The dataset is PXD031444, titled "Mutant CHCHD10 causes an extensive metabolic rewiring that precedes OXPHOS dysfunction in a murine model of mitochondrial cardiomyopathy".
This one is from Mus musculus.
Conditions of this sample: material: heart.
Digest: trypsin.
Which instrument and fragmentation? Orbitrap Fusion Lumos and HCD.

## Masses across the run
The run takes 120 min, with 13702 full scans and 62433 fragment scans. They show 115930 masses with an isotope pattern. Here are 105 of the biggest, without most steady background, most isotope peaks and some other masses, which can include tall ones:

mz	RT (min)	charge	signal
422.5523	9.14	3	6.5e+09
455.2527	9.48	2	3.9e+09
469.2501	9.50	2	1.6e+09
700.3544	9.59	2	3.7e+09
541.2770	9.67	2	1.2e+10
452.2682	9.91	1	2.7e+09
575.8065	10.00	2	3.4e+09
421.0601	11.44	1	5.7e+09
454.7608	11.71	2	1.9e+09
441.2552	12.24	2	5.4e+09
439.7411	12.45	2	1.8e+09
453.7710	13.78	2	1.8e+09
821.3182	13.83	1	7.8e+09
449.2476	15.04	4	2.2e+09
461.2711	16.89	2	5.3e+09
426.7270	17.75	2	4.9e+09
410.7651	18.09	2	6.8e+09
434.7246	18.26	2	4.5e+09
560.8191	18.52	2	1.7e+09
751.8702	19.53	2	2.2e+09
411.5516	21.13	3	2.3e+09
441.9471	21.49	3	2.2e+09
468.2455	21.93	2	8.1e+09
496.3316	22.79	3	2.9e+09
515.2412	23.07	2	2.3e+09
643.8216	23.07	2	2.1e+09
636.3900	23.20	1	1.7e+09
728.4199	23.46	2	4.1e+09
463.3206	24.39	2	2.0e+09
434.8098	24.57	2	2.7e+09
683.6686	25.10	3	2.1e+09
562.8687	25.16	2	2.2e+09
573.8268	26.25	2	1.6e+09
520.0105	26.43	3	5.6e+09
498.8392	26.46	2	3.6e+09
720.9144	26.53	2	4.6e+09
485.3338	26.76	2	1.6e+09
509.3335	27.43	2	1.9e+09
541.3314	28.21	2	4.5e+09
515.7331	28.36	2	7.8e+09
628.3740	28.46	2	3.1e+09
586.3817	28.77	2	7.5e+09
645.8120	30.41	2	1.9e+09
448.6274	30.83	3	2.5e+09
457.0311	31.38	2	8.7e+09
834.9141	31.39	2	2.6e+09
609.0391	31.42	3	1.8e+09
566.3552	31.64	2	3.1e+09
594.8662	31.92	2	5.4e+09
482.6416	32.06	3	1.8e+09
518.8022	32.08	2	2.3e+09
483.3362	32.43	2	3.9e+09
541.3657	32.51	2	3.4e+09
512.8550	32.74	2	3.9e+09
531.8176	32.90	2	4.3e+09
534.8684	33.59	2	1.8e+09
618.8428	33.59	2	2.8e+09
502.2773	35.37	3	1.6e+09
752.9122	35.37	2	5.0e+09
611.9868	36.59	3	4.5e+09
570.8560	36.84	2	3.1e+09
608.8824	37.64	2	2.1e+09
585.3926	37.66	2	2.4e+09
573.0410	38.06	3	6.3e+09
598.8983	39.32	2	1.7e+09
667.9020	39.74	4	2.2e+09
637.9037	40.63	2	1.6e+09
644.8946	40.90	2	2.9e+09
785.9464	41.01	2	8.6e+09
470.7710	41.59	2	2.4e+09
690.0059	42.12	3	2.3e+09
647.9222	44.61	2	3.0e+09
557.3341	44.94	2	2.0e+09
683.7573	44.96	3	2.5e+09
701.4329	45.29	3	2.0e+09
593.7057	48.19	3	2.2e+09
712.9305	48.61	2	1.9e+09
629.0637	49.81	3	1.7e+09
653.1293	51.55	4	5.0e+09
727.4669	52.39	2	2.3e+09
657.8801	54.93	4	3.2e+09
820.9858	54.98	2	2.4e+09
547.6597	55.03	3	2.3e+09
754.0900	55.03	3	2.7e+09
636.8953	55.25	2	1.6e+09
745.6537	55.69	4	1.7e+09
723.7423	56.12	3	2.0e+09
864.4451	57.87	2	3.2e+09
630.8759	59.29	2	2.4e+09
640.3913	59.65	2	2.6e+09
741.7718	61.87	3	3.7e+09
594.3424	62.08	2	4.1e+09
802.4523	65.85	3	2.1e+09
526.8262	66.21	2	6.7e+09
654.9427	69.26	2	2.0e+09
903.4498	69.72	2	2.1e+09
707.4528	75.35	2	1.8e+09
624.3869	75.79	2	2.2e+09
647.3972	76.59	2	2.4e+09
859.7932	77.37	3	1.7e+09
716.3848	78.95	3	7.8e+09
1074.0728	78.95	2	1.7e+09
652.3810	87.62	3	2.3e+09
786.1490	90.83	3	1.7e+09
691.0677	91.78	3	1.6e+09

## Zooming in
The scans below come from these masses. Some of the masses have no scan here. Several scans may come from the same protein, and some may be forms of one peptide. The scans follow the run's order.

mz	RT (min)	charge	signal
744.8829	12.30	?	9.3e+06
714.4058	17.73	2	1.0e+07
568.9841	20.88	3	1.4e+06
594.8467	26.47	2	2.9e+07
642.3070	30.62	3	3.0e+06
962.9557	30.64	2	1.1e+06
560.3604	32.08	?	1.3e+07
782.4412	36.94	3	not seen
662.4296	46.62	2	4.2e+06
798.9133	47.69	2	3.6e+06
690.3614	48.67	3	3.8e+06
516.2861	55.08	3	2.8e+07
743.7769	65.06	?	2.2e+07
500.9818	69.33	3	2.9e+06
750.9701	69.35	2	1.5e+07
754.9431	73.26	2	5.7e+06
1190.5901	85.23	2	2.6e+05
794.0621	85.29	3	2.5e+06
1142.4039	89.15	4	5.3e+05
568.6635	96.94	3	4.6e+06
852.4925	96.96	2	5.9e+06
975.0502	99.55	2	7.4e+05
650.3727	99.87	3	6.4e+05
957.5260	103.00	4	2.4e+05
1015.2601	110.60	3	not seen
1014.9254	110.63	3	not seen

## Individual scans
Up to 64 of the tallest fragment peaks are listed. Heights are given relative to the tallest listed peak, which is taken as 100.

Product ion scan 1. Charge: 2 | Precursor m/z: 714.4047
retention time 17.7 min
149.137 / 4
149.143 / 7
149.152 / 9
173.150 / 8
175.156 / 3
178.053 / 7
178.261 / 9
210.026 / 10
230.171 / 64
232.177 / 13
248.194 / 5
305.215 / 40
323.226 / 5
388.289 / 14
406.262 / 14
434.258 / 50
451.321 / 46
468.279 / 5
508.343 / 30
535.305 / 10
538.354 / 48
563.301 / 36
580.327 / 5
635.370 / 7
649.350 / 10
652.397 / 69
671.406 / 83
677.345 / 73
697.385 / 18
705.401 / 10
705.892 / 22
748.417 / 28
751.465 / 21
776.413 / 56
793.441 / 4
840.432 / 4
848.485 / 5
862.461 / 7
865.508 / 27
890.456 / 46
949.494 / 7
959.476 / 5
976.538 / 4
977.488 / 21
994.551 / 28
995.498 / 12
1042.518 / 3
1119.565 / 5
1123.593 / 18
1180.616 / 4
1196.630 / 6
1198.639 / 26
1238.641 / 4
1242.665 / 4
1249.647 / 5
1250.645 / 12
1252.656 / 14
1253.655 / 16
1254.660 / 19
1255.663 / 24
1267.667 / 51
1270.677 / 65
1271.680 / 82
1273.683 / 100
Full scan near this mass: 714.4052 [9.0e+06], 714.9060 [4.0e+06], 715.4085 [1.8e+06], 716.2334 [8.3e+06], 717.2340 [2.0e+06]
Leading candidate: [TMTpro]-EENVNSK[TMTpro] - firm, 99%
Protein: Large ribosomal subunit protein mL43 (Mrpl43, Q99N89)
Peaks accounted for:
intact tag	305.22
a1+	406.26
b1+	434.26
y1+	451.32
a2+	535.31
y2+	538.35
b2+	563.30
y3-NH3+	635.37
a3+	649.35
y3+	652.40
b3+	677.35
parent-H2O++	705.40
parent-NH3++	705.89
a4+	748.42
y4+	751.47
b4+	776.41
y5-NH3+	848.49
a5+	862.46
y5+	865.51
b5+	890.46
a6+	949.49
b6-H2O+	959.48
y6-H2O+	976.54
b6+	977.49
y6+	994.55

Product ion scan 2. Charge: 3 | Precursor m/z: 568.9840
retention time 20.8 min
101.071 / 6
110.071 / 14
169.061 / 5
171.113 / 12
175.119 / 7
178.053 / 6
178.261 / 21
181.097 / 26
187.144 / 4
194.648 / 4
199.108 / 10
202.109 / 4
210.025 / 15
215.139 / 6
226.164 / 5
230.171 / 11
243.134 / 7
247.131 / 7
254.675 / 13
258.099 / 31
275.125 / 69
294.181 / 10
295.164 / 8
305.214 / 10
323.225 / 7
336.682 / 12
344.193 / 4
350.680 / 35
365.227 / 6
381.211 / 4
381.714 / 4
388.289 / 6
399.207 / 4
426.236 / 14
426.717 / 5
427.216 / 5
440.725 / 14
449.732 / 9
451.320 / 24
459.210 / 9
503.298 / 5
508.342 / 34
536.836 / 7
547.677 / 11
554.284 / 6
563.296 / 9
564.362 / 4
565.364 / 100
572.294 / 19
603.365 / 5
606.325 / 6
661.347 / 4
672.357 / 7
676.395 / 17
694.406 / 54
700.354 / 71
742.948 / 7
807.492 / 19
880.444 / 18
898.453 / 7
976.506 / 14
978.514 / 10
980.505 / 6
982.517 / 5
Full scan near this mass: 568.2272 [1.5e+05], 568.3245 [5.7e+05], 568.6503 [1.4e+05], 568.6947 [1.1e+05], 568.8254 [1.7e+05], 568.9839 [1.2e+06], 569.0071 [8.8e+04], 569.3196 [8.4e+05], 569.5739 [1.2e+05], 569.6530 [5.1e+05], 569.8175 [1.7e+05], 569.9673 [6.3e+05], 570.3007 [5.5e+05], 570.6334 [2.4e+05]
Leading candidate: HHPSIQPTLEGGK[TMTpro] - firm, 99%
Protein: Electron transfer flavoprotein-ubiquinone oxidoreductase, mitochondrial (Etfdh, Q921G7)
Peaks accounted for:
Q immonium	101.07
H immonium	110.07
internal PT-CO	171.11
internal PT-H2O	181.10
internal TL-CO	187.14
internal PT	199.11
internal TL	215.14
y1++	226.16
internal LE	243.13
a2+	247.13
y2++	254.68
b2+	275.13
intact tag	305.21
b6++	350.68
b7++	399.21
internal PSIQ	426.24
b8-H2O++	440.73
b8++	449.73
y1+	451.32
b4+	459.21
y7++	503.30
y2+	508.34
b5-H2O+	554.28
y3+	565.36
b5+	572.29
a6+	672.36
y4-H2O+	676.40
y4+	694.41
b6+	700.35
y5+	807.49
b8-H2O+	880.44
b8+	898.45

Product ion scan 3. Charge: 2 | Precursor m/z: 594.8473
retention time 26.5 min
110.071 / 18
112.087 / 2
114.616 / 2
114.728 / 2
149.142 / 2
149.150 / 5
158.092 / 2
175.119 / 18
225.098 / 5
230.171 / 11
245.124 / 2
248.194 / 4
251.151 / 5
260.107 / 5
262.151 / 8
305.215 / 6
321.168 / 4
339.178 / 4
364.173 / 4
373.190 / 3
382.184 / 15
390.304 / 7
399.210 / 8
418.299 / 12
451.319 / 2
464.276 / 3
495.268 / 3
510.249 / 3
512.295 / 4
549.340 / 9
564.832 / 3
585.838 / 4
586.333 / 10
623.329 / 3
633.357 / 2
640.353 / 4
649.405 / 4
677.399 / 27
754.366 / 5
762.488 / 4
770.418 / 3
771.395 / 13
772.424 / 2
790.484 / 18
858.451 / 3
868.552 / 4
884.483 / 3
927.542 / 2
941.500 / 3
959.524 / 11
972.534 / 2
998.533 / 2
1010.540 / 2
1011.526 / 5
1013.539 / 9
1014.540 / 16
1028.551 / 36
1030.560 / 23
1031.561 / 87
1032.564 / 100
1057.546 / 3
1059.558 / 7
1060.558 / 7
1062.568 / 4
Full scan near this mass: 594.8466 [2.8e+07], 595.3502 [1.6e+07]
Leading candidate: [TMTpro]-IMQIHSR - firm, 99%
Protein: 26S proteasome regulatory subunit 6A (Psmc3, O88685)
Peaks accounted for:
H immonium	110.07
R-NH3 immonium	112.09
y1-NH3+	158.09
y1+	175.12
y2-NH3+	245.12
y2+	262.15
intact tag	305.22
internal MQI	373.19
y3-NH3+	382.18
a1+	390.30
y3+	399.21
b1+	418.30
b5++	464.28
y4-NH3+	495.27
internal MQIH	510.25
y4+	512.30
b2+	549.34
parent-H2O++	585.84
parent-NH3++	586.33
y5-NH3+	623.33
y5+	640.35
a3+	649.41
b3+	677.40
y6-NH3+	754.37
a4+	762.49
y6+	771.40
b4+	790.48
b5+	927.54

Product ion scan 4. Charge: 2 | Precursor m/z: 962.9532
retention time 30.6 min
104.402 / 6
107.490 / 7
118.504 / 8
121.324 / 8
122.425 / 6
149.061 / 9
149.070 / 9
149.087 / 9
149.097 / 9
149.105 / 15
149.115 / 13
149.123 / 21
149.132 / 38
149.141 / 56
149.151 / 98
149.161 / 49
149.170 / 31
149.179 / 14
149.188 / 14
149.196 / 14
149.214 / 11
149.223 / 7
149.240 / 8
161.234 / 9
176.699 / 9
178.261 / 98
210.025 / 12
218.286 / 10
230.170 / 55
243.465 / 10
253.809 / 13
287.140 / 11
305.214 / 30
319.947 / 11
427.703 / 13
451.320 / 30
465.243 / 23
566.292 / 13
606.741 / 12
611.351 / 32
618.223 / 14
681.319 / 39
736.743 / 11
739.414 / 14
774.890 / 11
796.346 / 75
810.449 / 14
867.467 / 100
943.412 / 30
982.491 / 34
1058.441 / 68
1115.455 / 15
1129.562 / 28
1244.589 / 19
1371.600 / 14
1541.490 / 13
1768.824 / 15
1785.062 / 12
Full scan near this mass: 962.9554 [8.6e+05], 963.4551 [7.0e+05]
Leading candidate: [TMTpro]-C[Carbamidomethyl]TDDFN[Deamidated]GAQC[Carbamidomethyl]K[TMTpro] - firm, 99%
Protein: 26S proteasome regulatory subunit 6A (Psmc3, O88685)
Peaks accounted for:
intact tag	305.21
y1+	451.32
b1+	465.24
b2+	566.29
y2+	611.35
b3+	681.32
y3+	739.41
b4+	796.35
y4+	810.45
y5+	867.47
b5+	943.41
y6+	982.49
b6+	1058.44
b7+	1115.46
y7+	1129.56
y8+	1244.59

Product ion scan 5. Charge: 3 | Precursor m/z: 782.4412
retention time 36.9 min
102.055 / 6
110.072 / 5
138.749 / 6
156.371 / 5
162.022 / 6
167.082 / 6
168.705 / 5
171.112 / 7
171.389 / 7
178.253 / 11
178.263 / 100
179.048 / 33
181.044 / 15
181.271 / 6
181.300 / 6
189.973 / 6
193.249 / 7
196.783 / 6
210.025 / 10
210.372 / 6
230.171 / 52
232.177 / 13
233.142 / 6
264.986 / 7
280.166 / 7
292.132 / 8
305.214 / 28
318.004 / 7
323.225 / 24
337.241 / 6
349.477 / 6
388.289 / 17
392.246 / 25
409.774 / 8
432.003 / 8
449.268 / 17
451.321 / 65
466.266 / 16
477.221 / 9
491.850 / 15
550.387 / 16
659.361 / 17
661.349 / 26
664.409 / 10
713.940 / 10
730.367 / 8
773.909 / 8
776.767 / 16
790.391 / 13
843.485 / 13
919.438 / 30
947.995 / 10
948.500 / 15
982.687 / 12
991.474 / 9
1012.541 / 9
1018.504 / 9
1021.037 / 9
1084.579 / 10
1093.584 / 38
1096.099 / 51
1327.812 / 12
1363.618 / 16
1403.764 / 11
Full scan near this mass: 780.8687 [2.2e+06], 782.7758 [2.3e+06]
Leading candidate: [TMTpro]-SGPDEEVTEDK[TMTpro]VK[TMTpro] - firm, 99%
Protein: Ankyrin-3 (Ank3, G5E8K5)
Peaks accounted for:
E immonium	102.06
intact tag	305.21
b1+	392.25
b2+	449.27
y1+	451.32
y3++	491.85
y2+	550.39
b4+	661.35
y6++	664.41
y7++	713.94
parent-NH3+++	776.77
b5+	790.39
b6+	919.44
b12++	948.00
b12++ iso1	948.50
y3+	982.69
b7+	1018.50
y6+	1327.81
b10+	1363.62

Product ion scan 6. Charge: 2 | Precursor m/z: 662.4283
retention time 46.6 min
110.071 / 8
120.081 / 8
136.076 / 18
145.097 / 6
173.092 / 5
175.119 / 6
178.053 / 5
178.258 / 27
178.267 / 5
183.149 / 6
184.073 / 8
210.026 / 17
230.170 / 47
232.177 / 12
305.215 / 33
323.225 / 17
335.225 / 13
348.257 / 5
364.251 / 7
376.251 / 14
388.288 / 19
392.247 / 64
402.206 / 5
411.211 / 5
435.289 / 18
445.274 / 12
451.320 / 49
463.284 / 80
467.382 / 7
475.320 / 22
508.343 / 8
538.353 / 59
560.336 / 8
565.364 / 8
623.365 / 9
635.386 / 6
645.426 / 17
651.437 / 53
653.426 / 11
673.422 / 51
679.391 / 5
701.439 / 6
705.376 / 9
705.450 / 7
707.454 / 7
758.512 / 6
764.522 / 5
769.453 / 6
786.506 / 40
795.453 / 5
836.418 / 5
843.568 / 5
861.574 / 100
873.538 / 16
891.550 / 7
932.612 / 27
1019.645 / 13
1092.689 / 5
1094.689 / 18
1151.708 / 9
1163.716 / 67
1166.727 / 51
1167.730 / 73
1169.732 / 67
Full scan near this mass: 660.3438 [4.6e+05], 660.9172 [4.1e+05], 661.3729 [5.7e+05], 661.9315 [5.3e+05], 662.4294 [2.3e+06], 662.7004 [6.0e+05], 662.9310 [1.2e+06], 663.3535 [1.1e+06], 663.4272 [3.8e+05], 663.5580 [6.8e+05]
Leading candidate: [TMTpro]-SAPILSK[TMTpro] - firm, 98%
Protein: Ankyrin-3 (Ank3, G5E8K5)
Peaks accounted for:
intact tag	305.22
a1+	364.25
b1+	392.25
a2+	435.29
b2-H2O+	445.27
y1+	451.32
b2+	463.28
y2+	538.35
b3+	560.34
a4+	645.43
y3+	651.44
parent-H2O++	653.43
b4+	673.42
a5+	758.51
y4+	764.52
b5+	786.51
y5-H2O+	843.57
y5+	861.57
b6+	873.54
y6+	932.61

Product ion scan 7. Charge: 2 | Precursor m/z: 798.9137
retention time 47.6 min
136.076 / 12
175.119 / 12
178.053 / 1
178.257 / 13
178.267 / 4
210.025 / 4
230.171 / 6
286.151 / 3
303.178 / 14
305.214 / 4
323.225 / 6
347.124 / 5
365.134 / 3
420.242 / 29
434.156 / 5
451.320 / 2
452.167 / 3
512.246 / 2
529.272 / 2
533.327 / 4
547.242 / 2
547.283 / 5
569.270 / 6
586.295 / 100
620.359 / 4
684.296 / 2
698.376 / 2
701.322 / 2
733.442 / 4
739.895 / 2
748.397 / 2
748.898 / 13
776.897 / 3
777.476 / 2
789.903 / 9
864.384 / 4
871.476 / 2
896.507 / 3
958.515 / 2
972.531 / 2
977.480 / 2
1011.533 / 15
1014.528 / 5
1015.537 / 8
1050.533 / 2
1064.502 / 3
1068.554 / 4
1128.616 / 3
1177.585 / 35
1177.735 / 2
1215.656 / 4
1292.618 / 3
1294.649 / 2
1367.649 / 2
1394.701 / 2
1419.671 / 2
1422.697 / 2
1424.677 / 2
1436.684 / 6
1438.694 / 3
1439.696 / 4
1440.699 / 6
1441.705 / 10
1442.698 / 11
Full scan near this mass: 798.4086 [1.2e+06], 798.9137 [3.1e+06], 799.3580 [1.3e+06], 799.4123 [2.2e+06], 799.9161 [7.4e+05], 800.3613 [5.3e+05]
Leading candidate: [TMTpro]-N[Deamidated]LSIYDGPEQR - firm, 99%
Protein: Electron transfer flavoprotein-ubiquinone oxidoreductase, mitochondrial (Etfdh, Q921G7)
Peaks accounted for:
Y immonium	136.08
y1+	175.12
y2-NH3+	286.15
y2+	303.18
intact tag	305.21
b1+	420.24
y4-NH3+	512.25
y4+	529.27
b2+	533.33
y5-NH3+	569.27
y5+	586.30
b3+	620.36
y6-NH3+	684.30
y6+	701.32
b4+	733.44
parent-H2O++	789.90
y7+	864.38
b5+	896.51
b6+	1011.53
y9+	1064.50
b7+	1068.55
y10+	1177.59
b9+	1294.65
b10+	1422.70

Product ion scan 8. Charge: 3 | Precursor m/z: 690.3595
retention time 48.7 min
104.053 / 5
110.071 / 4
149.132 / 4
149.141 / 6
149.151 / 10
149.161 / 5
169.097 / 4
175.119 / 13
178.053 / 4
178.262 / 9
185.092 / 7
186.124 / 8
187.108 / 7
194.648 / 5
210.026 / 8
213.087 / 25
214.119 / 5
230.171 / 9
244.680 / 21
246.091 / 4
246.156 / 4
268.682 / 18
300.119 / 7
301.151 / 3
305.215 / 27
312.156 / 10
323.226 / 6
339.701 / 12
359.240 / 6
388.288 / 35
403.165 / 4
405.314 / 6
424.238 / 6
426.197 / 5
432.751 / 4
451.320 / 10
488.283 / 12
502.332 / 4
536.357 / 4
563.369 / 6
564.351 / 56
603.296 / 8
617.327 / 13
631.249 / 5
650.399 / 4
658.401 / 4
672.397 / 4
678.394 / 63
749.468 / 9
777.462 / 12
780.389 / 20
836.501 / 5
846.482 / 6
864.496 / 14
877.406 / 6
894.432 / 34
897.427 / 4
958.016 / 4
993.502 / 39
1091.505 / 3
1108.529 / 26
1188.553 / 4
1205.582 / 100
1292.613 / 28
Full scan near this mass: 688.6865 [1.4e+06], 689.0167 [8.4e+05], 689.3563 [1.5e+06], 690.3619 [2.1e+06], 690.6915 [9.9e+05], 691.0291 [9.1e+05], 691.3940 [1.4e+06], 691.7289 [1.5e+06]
Leading candidate: K[TMTpro]MNVSPDVNYEELAR - firm, 98%
Protein: 26S proteasome regulatory subunit 6A (Psmc3, O88685)
Peaks accounted for:
M immonium	104.05
internal VS-H2O	169.10
y1+	175.12
internal SP	185.09
internal NV-CO	186.12
internal VS	187.11
internal PD	213.09
internal NV	214.12
internal MN	246.09
y2+	246.16
internal SPD	300.12
internal NVS	301.15
intact tag	305.22
internal PDV	312.16
b3++	339.70
y3+	359.24
a1+	405.31
b5-NH3++	424.24
internal PDVN	426.20
b5++	432.75
y4+	488.28
a2+	536.36
b2+	564.35
y10++	603.30
y5+	617.33
a3+	650.40
b3+	678.39
a4+	749.47
b4+	777.46
y6+	780.39
a5+	836.50
b5-H2O+	846.48
b5+	864.50
y7-NH3+	877.41
y7+	894.43
y8+	993.50
y9-NH3+	1091.51
y9+	1108.53
y10-NH3+	1188.55
y10+	1205.58
y11+	1292.61

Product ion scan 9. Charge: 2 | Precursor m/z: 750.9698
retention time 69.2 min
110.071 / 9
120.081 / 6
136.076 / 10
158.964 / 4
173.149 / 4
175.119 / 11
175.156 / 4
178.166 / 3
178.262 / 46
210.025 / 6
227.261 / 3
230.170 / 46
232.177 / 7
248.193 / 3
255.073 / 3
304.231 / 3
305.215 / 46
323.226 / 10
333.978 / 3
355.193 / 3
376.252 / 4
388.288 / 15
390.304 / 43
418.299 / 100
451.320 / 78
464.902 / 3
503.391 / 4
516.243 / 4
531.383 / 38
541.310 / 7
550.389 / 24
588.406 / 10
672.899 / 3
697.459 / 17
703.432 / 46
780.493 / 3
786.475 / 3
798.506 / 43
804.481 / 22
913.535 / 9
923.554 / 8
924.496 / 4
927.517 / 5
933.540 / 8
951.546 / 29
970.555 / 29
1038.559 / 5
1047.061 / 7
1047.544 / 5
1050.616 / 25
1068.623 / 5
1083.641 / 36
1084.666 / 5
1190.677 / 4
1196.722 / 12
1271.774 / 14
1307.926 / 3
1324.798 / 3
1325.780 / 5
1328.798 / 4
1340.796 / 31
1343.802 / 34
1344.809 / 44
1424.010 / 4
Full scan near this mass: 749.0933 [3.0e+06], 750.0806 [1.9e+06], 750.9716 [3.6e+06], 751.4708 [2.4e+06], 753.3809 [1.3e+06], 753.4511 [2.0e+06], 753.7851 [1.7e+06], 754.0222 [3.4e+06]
Leading candidate: [TMTpro]-IIGDTFVK[TMTpro] - firm, 99%
Protein: GMP synthase [glutamine-hydrolyzing] (Gmps, Q3THK7)
Peaks accounted for:
F immonium	120.08
intact tag	305.22
a1+	390.30
b1+	418.30
y1+	451.32
a2+	503.39
b2+	531.38
y2+	550.39
b3+	588.41
y3+	697.46
b4+	703.43
y4-H2O+	780.49
b5-H2O+	786.48
y4+	798.51
b5+	804.48
y5+	913.54
a6+	923.55
b6-H2O+	933.54
b6+	951.55
y6+	970.56
b7+	1050.62
y7+	1083.64

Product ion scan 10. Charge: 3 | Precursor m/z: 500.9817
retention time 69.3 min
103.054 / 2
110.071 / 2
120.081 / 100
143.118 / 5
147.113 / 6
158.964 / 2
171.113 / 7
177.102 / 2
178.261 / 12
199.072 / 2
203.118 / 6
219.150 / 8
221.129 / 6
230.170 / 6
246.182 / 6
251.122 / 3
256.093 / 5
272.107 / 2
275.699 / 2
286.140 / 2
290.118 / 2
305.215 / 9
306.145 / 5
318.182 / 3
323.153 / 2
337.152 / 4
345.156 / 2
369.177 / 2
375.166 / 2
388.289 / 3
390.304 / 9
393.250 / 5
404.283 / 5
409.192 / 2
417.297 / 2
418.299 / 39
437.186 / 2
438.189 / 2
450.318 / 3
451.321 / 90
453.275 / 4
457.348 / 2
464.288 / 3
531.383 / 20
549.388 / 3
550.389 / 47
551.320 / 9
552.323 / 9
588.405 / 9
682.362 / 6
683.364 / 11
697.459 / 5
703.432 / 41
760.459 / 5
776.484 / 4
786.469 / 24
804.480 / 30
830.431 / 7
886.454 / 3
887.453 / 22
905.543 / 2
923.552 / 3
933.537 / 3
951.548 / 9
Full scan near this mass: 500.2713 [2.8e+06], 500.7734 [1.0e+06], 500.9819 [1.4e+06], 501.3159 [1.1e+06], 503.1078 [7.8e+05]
The same neutral mass as scan 9, in a different charge state and at about the same time. Shared peaks include scan 9's b2+, b3+, b4+, b5+, b6+, y1+, y2+ and y3+.
Leading candidate: [TMTpro]-IIGDTFVK[TMTpro] - firm, 99%
Protein: GMP synthase [glutamine-hydrolyzing] (Gmps, Q3THK7)
Peaks accounted for:
F immonium	120.08
internal IG-CO	143.12
internal IG	171.11
y2++	275.70
internal IGD	286.14
intact tag	305.22
a1+	390.30
b1+	418.30
y1+	451.32
b2+	531.38
y2+	550.39
b3+	588.41
y3+	697.46
b4+	703.43
a5+	776.48
b5-H2O+	786.47
b5+	804.48
a6+	923.55
b6-H2O+	933.54
b6+	951.55

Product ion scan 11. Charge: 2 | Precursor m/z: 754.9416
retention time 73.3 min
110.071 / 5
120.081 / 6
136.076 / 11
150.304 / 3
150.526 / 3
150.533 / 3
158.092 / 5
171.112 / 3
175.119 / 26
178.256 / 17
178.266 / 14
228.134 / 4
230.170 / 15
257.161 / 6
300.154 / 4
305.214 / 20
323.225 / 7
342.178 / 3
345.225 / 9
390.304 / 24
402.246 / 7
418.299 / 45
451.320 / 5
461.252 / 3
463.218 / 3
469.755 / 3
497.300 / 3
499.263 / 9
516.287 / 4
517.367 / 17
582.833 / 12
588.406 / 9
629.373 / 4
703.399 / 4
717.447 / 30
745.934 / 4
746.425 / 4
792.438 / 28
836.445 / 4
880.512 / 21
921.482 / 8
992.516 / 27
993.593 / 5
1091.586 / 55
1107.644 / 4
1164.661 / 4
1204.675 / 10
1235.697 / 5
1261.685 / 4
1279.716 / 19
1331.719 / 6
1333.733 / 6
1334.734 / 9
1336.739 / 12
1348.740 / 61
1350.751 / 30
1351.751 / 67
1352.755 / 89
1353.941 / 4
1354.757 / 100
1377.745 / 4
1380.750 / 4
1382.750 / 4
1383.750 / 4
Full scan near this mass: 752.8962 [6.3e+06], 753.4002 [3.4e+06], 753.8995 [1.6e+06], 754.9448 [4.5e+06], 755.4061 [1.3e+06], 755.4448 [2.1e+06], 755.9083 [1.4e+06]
Leading candidate: [TMTpro]-IVAEYLNGAVR - firm, 99%
Protein: Large ribosomal subunit protein mL43 (Mrpl43, Q99N89)
Peaks accounted for:
Y immonium	136.08
y1-NH3+	158.09
y1+	175.12
internal GAV	228.13
y2-NH3+	257.16
internal VAE	300.15
intact tag	305.21
internal NGAV	342.18
y3+	345.23
a1+	390.30
y4+	402.25
b1+	418.30
internal VAEY	463.22
y5-NH3+	499.26
y5+	516.29
b2+	517.37
b3+	588.41
y6+	629.37
b4+	717.45
parent-H2O++	745.93
parent-NH3++	746.43
y7+	792.44
b5+	880.51
y8+	921.48
y9+	992.52
b6+	993.59
y10+	1091.59
b7+	1107.64
b8+	1164.66
b9+	1235.70

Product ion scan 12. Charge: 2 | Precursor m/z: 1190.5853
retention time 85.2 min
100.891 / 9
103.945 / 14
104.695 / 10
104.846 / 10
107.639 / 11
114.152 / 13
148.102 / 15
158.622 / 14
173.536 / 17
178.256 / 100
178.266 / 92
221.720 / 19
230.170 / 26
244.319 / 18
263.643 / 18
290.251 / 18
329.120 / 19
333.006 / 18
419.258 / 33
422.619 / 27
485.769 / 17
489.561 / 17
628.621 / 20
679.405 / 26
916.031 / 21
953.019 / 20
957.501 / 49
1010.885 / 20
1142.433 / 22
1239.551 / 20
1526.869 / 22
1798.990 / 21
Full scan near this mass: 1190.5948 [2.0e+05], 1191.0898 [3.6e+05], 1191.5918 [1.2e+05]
Leading candidate: [TMTpro]-NFLYDIAGC[Carbamidomethyl]SGNFTVQNR - tentative, 60%; another sequence or form - tentative, 40%
Protein: GMP synthase [glutamine-hydrolyzing] (Gmps, Q3THK7), if the peptide is right
Peaks accounted for:
b1+	419.26
b3+	679.41
b5+	957.50
y11+	1239.55

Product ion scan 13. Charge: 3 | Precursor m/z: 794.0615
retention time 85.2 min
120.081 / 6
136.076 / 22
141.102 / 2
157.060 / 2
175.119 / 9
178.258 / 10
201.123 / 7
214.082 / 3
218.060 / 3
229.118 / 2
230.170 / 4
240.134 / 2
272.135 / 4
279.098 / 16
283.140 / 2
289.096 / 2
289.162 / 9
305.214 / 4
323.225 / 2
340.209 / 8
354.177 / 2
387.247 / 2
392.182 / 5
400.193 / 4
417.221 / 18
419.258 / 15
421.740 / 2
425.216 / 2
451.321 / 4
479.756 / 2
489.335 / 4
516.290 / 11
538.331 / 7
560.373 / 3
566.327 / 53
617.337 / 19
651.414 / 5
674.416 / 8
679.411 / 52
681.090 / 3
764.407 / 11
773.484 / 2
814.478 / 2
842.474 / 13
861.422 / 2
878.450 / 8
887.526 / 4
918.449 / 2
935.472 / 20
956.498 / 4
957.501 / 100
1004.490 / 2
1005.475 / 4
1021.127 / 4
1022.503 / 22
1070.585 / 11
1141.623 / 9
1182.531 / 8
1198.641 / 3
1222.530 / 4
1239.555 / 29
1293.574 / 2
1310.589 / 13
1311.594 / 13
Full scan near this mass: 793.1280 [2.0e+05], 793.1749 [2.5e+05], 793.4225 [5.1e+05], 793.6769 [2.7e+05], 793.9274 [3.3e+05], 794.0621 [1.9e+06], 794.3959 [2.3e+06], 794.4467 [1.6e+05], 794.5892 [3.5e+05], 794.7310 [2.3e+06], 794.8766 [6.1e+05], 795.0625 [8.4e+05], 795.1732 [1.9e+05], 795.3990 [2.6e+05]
Leading candidate: [TMTpro]-NFLYDIAGC[Carbamidomethyl]SGNFTVQNR - firm, 99%
Protein: GMP synthase [glutamine-hydrolyzing] (Gmps, Q3THK7)
Peaks accounted for:
F immonium	120.08
Y immonium	136.08
y1+	175.12
internal TV	201.12
internal GC[Carbamidomethyl]	218.06
internal DI	229.12
y2-NH3+	272.14
internal YD	279.10
internal AGC[Carbamidomethyl]	289.10
y2+	289.16
intact tag	305.21
internal LYD	392.18
y3-NH3+	400.19
y3+	417.22
b1+	419.26
y4+	516.29
a2+	538.33
b2+	566.33
y5+	617.34
a3+	651.41
b3+	679.41
y6+	764.41
a4+	814.48
b4+	842.47
y7-NH3+	861.42
y7+	878.45
y8-NH3+	918.45
y8+	935.47
b5+	957.50
y9-H2O+	1004.49
y9-NH3+	1005.48
y9+	1022.50
b6+	1070.59
b7+	1141.62
y10+	1182.53
b8+	1198.64
y11-NH3+	1222.53
y11+	1239.56
y12-NH3+	1293.57
y12+	1310.59
y12+ iso1	1311.59

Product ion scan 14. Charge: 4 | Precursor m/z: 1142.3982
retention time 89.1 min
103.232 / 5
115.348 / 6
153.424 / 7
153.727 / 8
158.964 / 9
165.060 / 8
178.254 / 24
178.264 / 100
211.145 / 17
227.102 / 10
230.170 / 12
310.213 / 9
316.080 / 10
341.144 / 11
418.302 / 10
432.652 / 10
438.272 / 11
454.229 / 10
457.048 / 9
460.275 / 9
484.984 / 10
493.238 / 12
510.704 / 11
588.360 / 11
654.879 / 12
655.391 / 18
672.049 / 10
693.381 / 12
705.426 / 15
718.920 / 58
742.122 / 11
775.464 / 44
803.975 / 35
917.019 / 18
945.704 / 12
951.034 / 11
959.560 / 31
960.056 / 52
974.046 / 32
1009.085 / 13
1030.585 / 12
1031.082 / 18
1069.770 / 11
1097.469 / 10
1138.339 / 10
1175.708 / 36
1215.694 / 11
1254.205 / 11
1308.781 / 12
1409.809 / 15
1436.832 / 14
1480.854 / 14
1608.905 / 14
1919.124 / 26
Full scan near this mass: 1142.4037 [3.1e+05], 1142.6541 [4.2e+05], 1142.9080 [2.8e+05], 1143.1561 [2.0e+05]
Leading candidate: [TMTpro]-IK[TMTpro]QESNQIGPEGGILSSTTVPLVQASFPEGALTK[TMTpro]R at M+1 - fair, 70%; [TMTpro]-IK[TMTpro]QESNQIGPEGGILSSTTVPLVQ[Deamidated]ASFPEGALTK[TMTpro]R - speculative, 20%
Protein: Ankyrin-3 (Ank3, G5E8K5)
Fragments explained for the first candidate:
internal PL	211.15
internal PE	227.10
internal VPL	310.21
internal GPEG	341.14
b1+	418.30
internal PLVQ	438.27
internal PEGGI	454.23
y8++	588.36
b7++	718.92
b8++	775.46
b9++	803.98
b11++	917.02
y15-NH3++	951.03
y15++	959.56
y15++ iso1	960.06
b13++	974.05
y16++	1009.09
b14++	1030.59
b14++ iso1	1031.08
y8+	1175.71
b18-H2O++	1215.69
b6+	1308.78
y10+	1409.81
b7+	1436.83
y11+	1480.85
y12+	1608.91

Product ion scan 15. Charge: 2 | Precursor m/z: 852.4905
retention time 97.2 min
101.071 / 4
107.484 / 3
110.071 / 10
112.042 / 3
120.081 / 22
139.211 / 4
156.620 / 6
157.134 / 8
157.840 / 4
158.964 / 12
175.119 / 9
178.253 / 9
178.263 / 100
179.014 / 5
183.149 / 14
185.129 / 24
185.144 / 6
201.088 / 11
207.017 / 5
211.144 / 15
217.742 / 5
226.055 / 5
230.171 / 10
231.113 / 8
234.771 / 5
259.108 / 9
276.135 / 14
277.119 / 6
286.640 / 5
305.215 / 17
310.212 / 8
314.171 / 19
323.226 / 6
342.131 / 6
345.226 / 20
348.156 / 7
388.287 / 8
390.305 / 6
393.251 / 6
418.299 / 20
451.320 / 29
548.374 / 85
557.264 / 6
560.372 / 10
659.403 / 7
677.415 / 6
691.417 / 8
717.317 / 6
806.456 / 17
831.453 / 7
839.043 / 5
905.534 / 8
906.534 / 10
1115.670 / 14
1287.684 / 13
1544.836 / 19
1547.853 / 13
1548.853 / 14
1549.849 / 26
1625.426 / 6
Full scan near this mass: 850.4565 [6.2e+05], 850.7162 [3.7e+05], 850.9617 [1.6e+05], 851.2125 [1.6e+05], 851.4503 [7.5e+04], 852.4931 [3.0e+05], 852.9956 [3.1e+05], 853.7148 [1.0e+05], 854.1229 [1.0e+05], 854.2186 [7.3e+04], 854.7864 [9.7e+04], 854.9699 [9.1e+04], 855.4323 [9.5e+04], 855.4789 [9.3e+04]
Leading candidate: [TMTpro]-LAAMLTLPEDVAR - good, 90%
Protein: [Pyruvate dehydrogenase [acetyl-transferring]]-phosphatase 2, mitochondrial (Pdp2, Q504M2)
Peaks accounted for:
y1+	175.12
intact tag	305.22
y3+	345.23
a1+	390.31
b1+	418.30
b3+	560.37
b4+	691.42
b6+	905.53
b8+	1115.67

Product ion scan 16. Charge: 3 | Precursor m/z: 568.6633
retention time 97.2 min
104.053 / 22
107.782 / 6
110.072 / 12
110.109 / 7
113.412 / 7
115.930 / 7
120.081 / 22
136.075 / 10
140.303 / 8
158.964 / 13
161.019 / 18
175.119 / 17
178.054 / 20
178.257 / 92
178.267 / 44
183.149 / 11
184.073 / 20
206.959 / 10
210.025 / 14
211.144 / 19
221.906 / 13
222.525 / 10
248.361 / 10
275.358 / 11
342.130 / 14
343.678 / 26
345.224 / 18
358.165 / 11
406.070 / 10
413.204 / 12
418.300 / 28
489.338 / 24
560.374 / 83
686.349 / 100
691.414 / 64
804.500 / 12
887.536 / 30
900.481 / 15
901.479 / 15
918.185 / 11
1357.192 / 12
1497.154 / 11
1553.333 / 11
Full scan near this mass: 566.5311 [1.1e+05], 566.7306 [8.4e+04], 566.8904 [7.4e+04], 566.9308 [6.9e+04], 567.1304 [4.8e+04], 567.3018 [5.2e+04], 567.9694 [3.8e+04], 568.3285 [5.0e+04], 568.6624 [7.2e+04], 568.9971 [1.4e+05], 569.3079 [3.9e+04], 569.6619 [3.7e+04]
The same neutral mass as scan 15, in a different charge state and at about the same time. Shared peaks include that scan's b1+, b3+, b4+, y1+ and y3+.
Leading candidate: [TMTpro]-LAAMLTLPEDVAR - firm, 99%
Protein: [Pyruvate dehydrogenase [acetyl-transferring]]-phosphatase 2, mitochondrial (Pdp2, Q504M2)
Peaks accounted for:
M immonium	104.05
y1+	175.12
internal LP-CO	183.15
internal LP	211.14
internal PED	342.13
y6++	343.68
y3+	345.22
b1+	418.30
b2+	489.34
b3+	560.37
y6+	686.35
b4+	691.41
b5+	804.50
b6-H2O+	887.54
y8+	900.48
y8+ iso1	901.48

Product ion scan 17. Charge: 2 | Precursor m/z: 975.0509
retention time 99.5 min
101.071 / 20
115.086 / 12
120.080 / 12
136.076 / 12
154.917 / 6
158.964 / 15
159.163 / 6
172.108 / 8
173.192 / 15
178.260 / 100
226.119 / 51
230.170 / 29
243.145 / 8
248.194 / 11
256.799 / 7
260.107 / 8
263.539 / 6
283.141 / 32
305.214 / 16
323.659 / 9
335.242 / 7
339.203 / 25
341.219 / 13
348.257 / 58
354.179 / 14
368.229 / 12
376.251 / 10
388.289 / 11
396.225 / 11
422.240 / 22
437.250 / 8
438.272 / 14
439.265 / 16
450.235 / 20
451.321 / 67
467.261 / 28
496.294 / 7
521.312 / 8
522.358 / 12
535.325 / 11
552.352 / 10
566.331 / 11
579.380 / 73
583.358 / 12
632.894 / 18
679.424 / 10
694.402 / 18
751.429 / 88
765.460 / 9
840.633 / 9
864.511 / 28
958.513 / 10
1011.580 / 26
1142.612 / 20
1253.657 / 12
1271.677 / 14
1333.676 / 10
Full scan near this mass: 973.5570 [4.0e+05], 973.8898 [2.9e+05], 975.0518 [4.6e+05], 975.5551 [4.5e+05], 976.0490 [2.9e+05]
Leading candidate: LAGPQLVQMFIGDGAK[TMTpro] - firm, 98%
Protein: 26S proteasome regulatory subunit 6A (Psmc3, O88685)
Peaks accounted for:
Q immonium	101.07
F immonium	120.08
internal AGP	226.12
internal GPQ	283.14
intact tag	305.21
b4+	339.20
internal QLV	341.22
internal AGPQ	354.18
internal GPQL	396.23
internal PQLV	438.27
a5+	439.27
b5-NH3+	450.24
y1+	451.32
b5+	467.26
y2+	522.36
internal PQLVQ	566.33
y3+	579.38
y4+	694.40
y5+	751.43
y6+	864.51
y7+	1011.58
y8+	1142.61
y9-NH3+	1253.66

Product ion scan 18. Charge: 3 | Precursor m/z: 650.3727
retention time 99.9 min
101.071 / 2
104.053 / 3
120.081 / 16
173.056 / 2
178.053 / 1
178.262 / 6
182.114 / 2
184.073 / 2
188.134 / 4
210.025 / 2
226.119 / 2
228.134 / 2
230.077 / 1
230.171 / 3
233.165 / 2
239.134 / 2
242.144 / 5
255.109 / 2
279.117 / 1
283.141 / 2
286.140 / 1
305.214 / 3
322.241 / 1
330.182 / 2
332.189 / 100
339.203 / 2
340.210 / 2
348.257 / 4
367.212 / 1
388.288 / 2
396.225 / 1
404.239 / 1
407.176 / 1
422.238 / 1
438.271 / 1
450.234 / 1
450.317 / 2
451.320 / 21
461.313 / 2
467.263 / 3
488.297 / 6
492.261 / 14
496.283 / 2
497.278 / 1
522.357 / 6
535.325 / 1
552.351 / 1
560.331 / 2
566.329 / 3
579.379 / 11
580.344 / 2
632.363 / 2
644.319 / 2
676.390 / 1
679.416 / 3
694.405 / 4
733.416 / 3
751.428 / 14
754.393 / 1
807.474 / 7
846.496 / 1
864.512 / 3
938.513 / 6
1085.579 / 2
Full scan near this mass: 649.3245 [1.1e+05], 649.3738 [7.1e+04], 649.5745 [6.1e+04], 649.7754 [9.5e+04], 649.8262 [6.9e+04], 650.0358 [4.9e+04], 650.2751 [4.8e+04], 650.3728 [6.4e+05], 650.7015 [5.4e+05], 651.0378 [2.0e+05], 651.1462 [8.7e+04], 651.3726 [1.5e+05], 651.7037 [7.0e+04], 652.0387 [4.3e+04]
The same neutral mass as scan 17, in a different charge state and at about the same time. Recurring here: scan 17's b4+, b5+, y1+, y2+, y3+, y4+, y5+ and y6+.
Leading candidate: LAGPQLVQMFIGDGAK[TMTpro] - good, 90%
Protein: 26S proteasome regulatory subunit 6A (Psmc3, O88685)
Peaks accounted for:
Q immonium	101.07
M immonium	104.05
F immonium	120.08
internal AGP	226.12
internal GDG	230.08
internal GPQ	283.14
internal IGD	286.14
intact tag	305.21
b4+	339.20
y5-H2O++	367.21
internal GPQL	396.23
internal QMF	407.18
internal PQLV	438.27
b5-NH3+	450.23
y1+	451.32
b5+	467.26
y2+	522.36
a6+	552.35
internal PQLVQ	566.33
y3+	579.38
b6+	580.34
y4-H2O+	676.39
b7+	679.42
y4+	694.41
y5-H2O+	733.42
y5+	751.43
b8+	807.47
y6-H2O+	846.50
y6+	864.51
b9+	938.51
b10+	1085.58

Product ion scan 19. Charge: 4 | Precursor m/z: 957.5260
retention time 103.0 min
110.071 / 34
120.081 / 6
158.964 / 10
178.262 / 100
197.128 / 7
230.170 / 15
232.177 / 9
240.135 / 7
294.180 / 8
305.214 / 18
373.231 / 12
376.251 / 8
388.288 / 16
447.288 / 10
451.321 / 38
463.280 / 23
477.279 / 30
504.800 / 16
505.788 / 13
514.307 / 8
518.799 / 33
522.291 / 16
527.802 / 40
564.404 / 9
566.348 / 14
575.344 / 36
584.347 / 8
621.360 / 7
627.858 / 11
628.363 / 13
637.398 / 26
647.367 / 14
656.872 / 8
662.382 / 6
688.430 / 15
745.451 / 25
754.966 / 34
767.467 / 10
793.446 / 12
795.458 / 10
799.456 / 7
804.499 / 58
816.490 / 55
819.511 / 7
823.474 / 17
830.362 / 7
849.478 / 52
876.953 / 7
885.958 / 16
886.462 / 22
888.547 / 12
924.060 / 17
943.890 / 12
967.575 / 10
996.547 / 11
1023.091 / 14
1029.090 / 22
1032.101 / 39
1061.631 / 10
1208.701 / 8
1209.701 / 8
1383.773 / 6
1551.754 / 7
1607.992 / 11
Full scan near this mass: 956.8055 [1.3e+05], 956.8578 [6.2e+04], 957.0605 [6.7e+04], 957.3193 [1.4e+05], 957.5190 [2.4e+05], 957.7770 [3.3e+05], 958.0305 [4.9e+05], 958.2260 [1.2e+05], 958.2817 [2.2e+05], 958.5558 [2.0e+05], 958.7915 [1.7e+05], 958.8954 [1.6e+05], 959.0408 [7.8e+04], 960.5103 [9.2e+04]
Leading candidate: [TMTpro]-AAQIGAHTLSGAC[Carbamidomethyl]LDPAAFK[TMTpro]ELFPDWK[TMTpro] - firm, 99%
Protein: Electron transfer flavoprotein-ubiquinone oxidoreductase, mitochondrial (Etfdh, Q921G7)
Peaks accounted for:
H immonium	110.07
F immonium	120.08
internal PAA	240.14
intact tag	305.21
b1+	376.25
b2+	447.29
y1+	451.32
b7++	477.28
b8-H2O++	518.80
b8++	527.80
b3+	575.34
b9++	584.35
b10++	627.86
b10++ iso1	628.36
y2+	637.40
b11-H2O++	647.37
b4+	688.43
b5+	745.45
b6-NH3+	799.46
b6+	816.49
y4+	849.48
b15-H2O++	876.95
b15++	885.96
b15++ iso1	886.46
y5+	996.55
y12++	1029.09

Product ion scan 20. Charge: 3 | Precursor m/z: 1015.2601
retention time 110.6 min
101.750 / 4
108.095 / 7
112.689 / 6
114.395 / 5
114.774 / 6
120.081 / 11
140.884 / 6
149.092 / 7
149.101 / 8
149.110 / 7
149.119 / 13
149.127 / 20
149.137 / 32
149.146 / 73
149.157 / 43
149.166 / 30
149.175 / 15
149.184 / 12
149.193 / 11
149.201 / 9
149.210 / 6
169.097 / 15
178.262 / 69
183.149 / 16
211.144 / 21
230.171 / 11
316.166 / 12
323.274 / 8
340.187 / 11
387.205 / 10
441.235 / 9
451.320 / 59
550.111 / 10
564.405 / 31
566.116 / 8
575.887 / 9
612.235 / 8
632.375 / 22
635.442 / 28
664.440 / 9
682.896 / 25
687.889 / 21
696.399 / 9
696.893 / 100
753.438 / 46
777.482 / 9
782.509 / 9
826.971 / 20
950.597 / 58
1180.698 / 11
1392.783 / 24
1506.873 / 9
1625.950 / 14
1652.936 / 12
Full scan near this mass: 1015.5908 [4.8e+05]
Leading candidate: [TMTpro]-VRELFVQSEIFPLETPAFAIK[TMTpro] at M+1 - firm, 99%
Protein: GMP synthase [glutamine-hydrolyzing] (Gmps, Q3THK7)
Peaks accounted for:
F immonium	120.08
internal PA	169.10
internal PL-CO	183.15
internal PL	211.14
internal PAF	316.17
internal PLE	340.19
internal PAFA	387.21
internal PLET	441.24
y1+	451.32
y2+	564.41
b8++	632.38
y3+	635.44
b9-H2O++	687.89
b9++	696.89
b10++	753.44
y4+	782.51
b11++	826.97
y6+	950.60
y8+	1180.70
b9+	1392.78
b11+	1652.94

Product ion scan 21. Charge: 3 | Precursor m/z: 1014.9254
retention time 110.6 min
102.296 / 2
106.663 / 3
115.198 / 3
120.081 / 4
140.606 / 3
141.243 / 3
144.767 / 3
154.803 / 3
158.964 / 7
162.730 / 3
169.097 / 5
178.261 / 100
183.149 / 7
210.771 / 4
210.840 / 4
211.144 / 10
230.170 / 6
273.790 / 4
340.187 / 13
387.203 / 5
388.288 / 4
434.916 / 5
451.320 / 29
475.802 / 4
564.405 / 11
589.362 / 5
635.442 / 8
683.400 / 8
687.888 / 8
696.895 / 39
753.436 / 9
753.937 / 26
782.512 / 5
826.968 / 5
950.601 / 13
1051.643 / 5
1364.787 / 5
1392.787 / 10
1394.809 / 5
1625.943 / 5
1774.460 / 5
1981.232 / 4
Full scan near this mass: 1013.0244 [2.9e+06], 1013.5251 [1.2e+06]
Leading candidate: [TMTpro]-VRELFVQSEIFPLETPAFAIK[TMTpro] - good, 90%
Protein: GMP synthase [glutamine-hydrolyzing] (Gmps, Q3THK7)
Peaks accounted for:
F immonium	120.08
internal PLE	340.19
internal PAFA	387.20
y1+	451.32
y6++	475.80
y2+	564.41
y3+	635.44
b9-H2O++	687.89
b9++	696.90
b10++	753.44
y4+	782.51
b11++	826.97
y6+	950.60
y7+	1051.64
a9+	1364.79
b9+	1392.79

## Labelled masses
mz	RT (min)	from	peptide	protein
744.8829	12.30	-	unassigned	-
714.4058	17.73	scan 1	[TMTpro]-EENVNSK[TMTpro]	Mrpl43
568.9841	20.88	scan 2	HHPSIQPTLEGGK[TMTpro]	Etfdh
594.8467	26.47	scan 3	[TMTpro]-IMQIHSR	Psmc3
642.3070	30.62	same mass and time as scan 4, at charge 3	[TMTpro]-C[Carbamidomethyl]TDDFN[Deamidated]GAQC[Carbamidomethyl]K[TMTpro]	Psmc3
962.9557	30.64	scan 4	[TMTpro]-C[Carbamidomethyl]TDDFN[Deamidated]GAQC[Carbamidomethyl]K[TMTpro]	Psmc3
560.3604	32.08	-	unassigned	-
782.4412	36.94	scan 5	[TMTpro]-SGPDEEVTEDK[TMTpro]VK[TMTpro]	Ank3
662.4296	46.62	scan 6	[TMTpro]-SAPILSK[TMTpro]	Ank3
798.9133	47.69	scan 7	[TMTpro]-N[Deamidated]LSIYDGPEQR	Etfdh
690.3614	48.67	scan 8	K[TMTpro]MNVSPDVNYEELAR	Psmc3
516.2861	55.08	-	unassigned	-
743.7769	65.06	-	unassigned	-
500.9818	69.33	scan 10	[TMTpro]-IIGDTFVK[TMTpro]	Gmps
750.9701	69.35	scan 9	[TMTpro]-IIGDTFVK[TMTpro]	Gmps
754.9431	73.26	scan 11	[TMTpro]-IVAEYLNGAVR	Mrpl43
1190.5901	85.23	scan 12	[TMTpro]-NFLYDIAGC[Carbamidomethyl]SGNFTVQNR (uncertain)	Gmps, if the peptide is right
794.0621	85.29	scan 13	[TMTpro]-NFLYDIAGC[Carbamidomethyl]SGNFTVQNR	Gmps
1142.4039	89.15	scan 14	[TMTpro]-IK[TMTpro]QESNQIGPEGGILSSTTVPLVQASFPEGALTK[TMTpro]R at M+1 (uncertain)	Ank3
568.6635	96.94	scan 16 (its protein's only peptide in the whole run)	[TMTpro]-LAAMLTLPEDVAR	Pdp2 (rests on one peptide)
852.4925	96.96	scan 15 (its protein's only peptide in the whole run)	[TMTpro]-LAAMLTLPEDVAR	Pdp2 (rests on one peptide)
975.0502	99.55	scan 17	LAGPQLVQMFIGDGAK[TMTpro]	Psmc3
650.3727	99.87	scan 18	LAGPQLVQMFIGDGAK[TMTpro]	Psmc3
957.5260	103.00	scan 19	[TMTpro]-AAQIGAHTLSGAC[Carbamidomethyl]LDPAAFK[TMTpro]ELFPDWK[TMTpro]	Etfdh
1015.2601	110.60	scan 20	[TMTpro]-VRELFVQSEIFPLETPAFAIK[TMTpro] at M+1	Gmps
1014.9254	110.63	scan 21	[TMTpro]-VRELFVQSEIFPLETPAFAIK[TMTpro]	Gmps

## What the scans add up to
- Scans 1 and 11: 2 peptides of Large ribosomal subunit protein mL43 (Mrpl43, Q99N89). These scans cover residues 75-92 of its 183 residues.
- Scans 2, 7 and 19: 3 peptides of Electron transfer flavoprotein-ubiquinone oxidoreductase, mitochondrial (Etfdh, Q921G7). These scans cover residues 105-131, 344-356 and 548-558 of its 616 residues.
- Scans 3, 4, 8, 17 and 18: 4 peptides of 26S proteasome regulatory subunit 6A (Psmc3, O88685). These scans cover residues 254-269 and 368-400 of its 442 residues.
- Scans 5, 6 and 14: 3 peptides of Ankyrin-3 (Ank3, G5E8K5). These scans cover residues 307-313, 1141-1175 and 1731-1743 of its 1961 residues.
- Scans 9, 10, 13, 20 and 21: 3 peptides of GMP synthase [glutamine-hydrolyzing] (Gmps, Q3THK7). These scans cover residues 45-65, 205-222 and 339-346 of its 693 residues. Scan 12 may belong here too.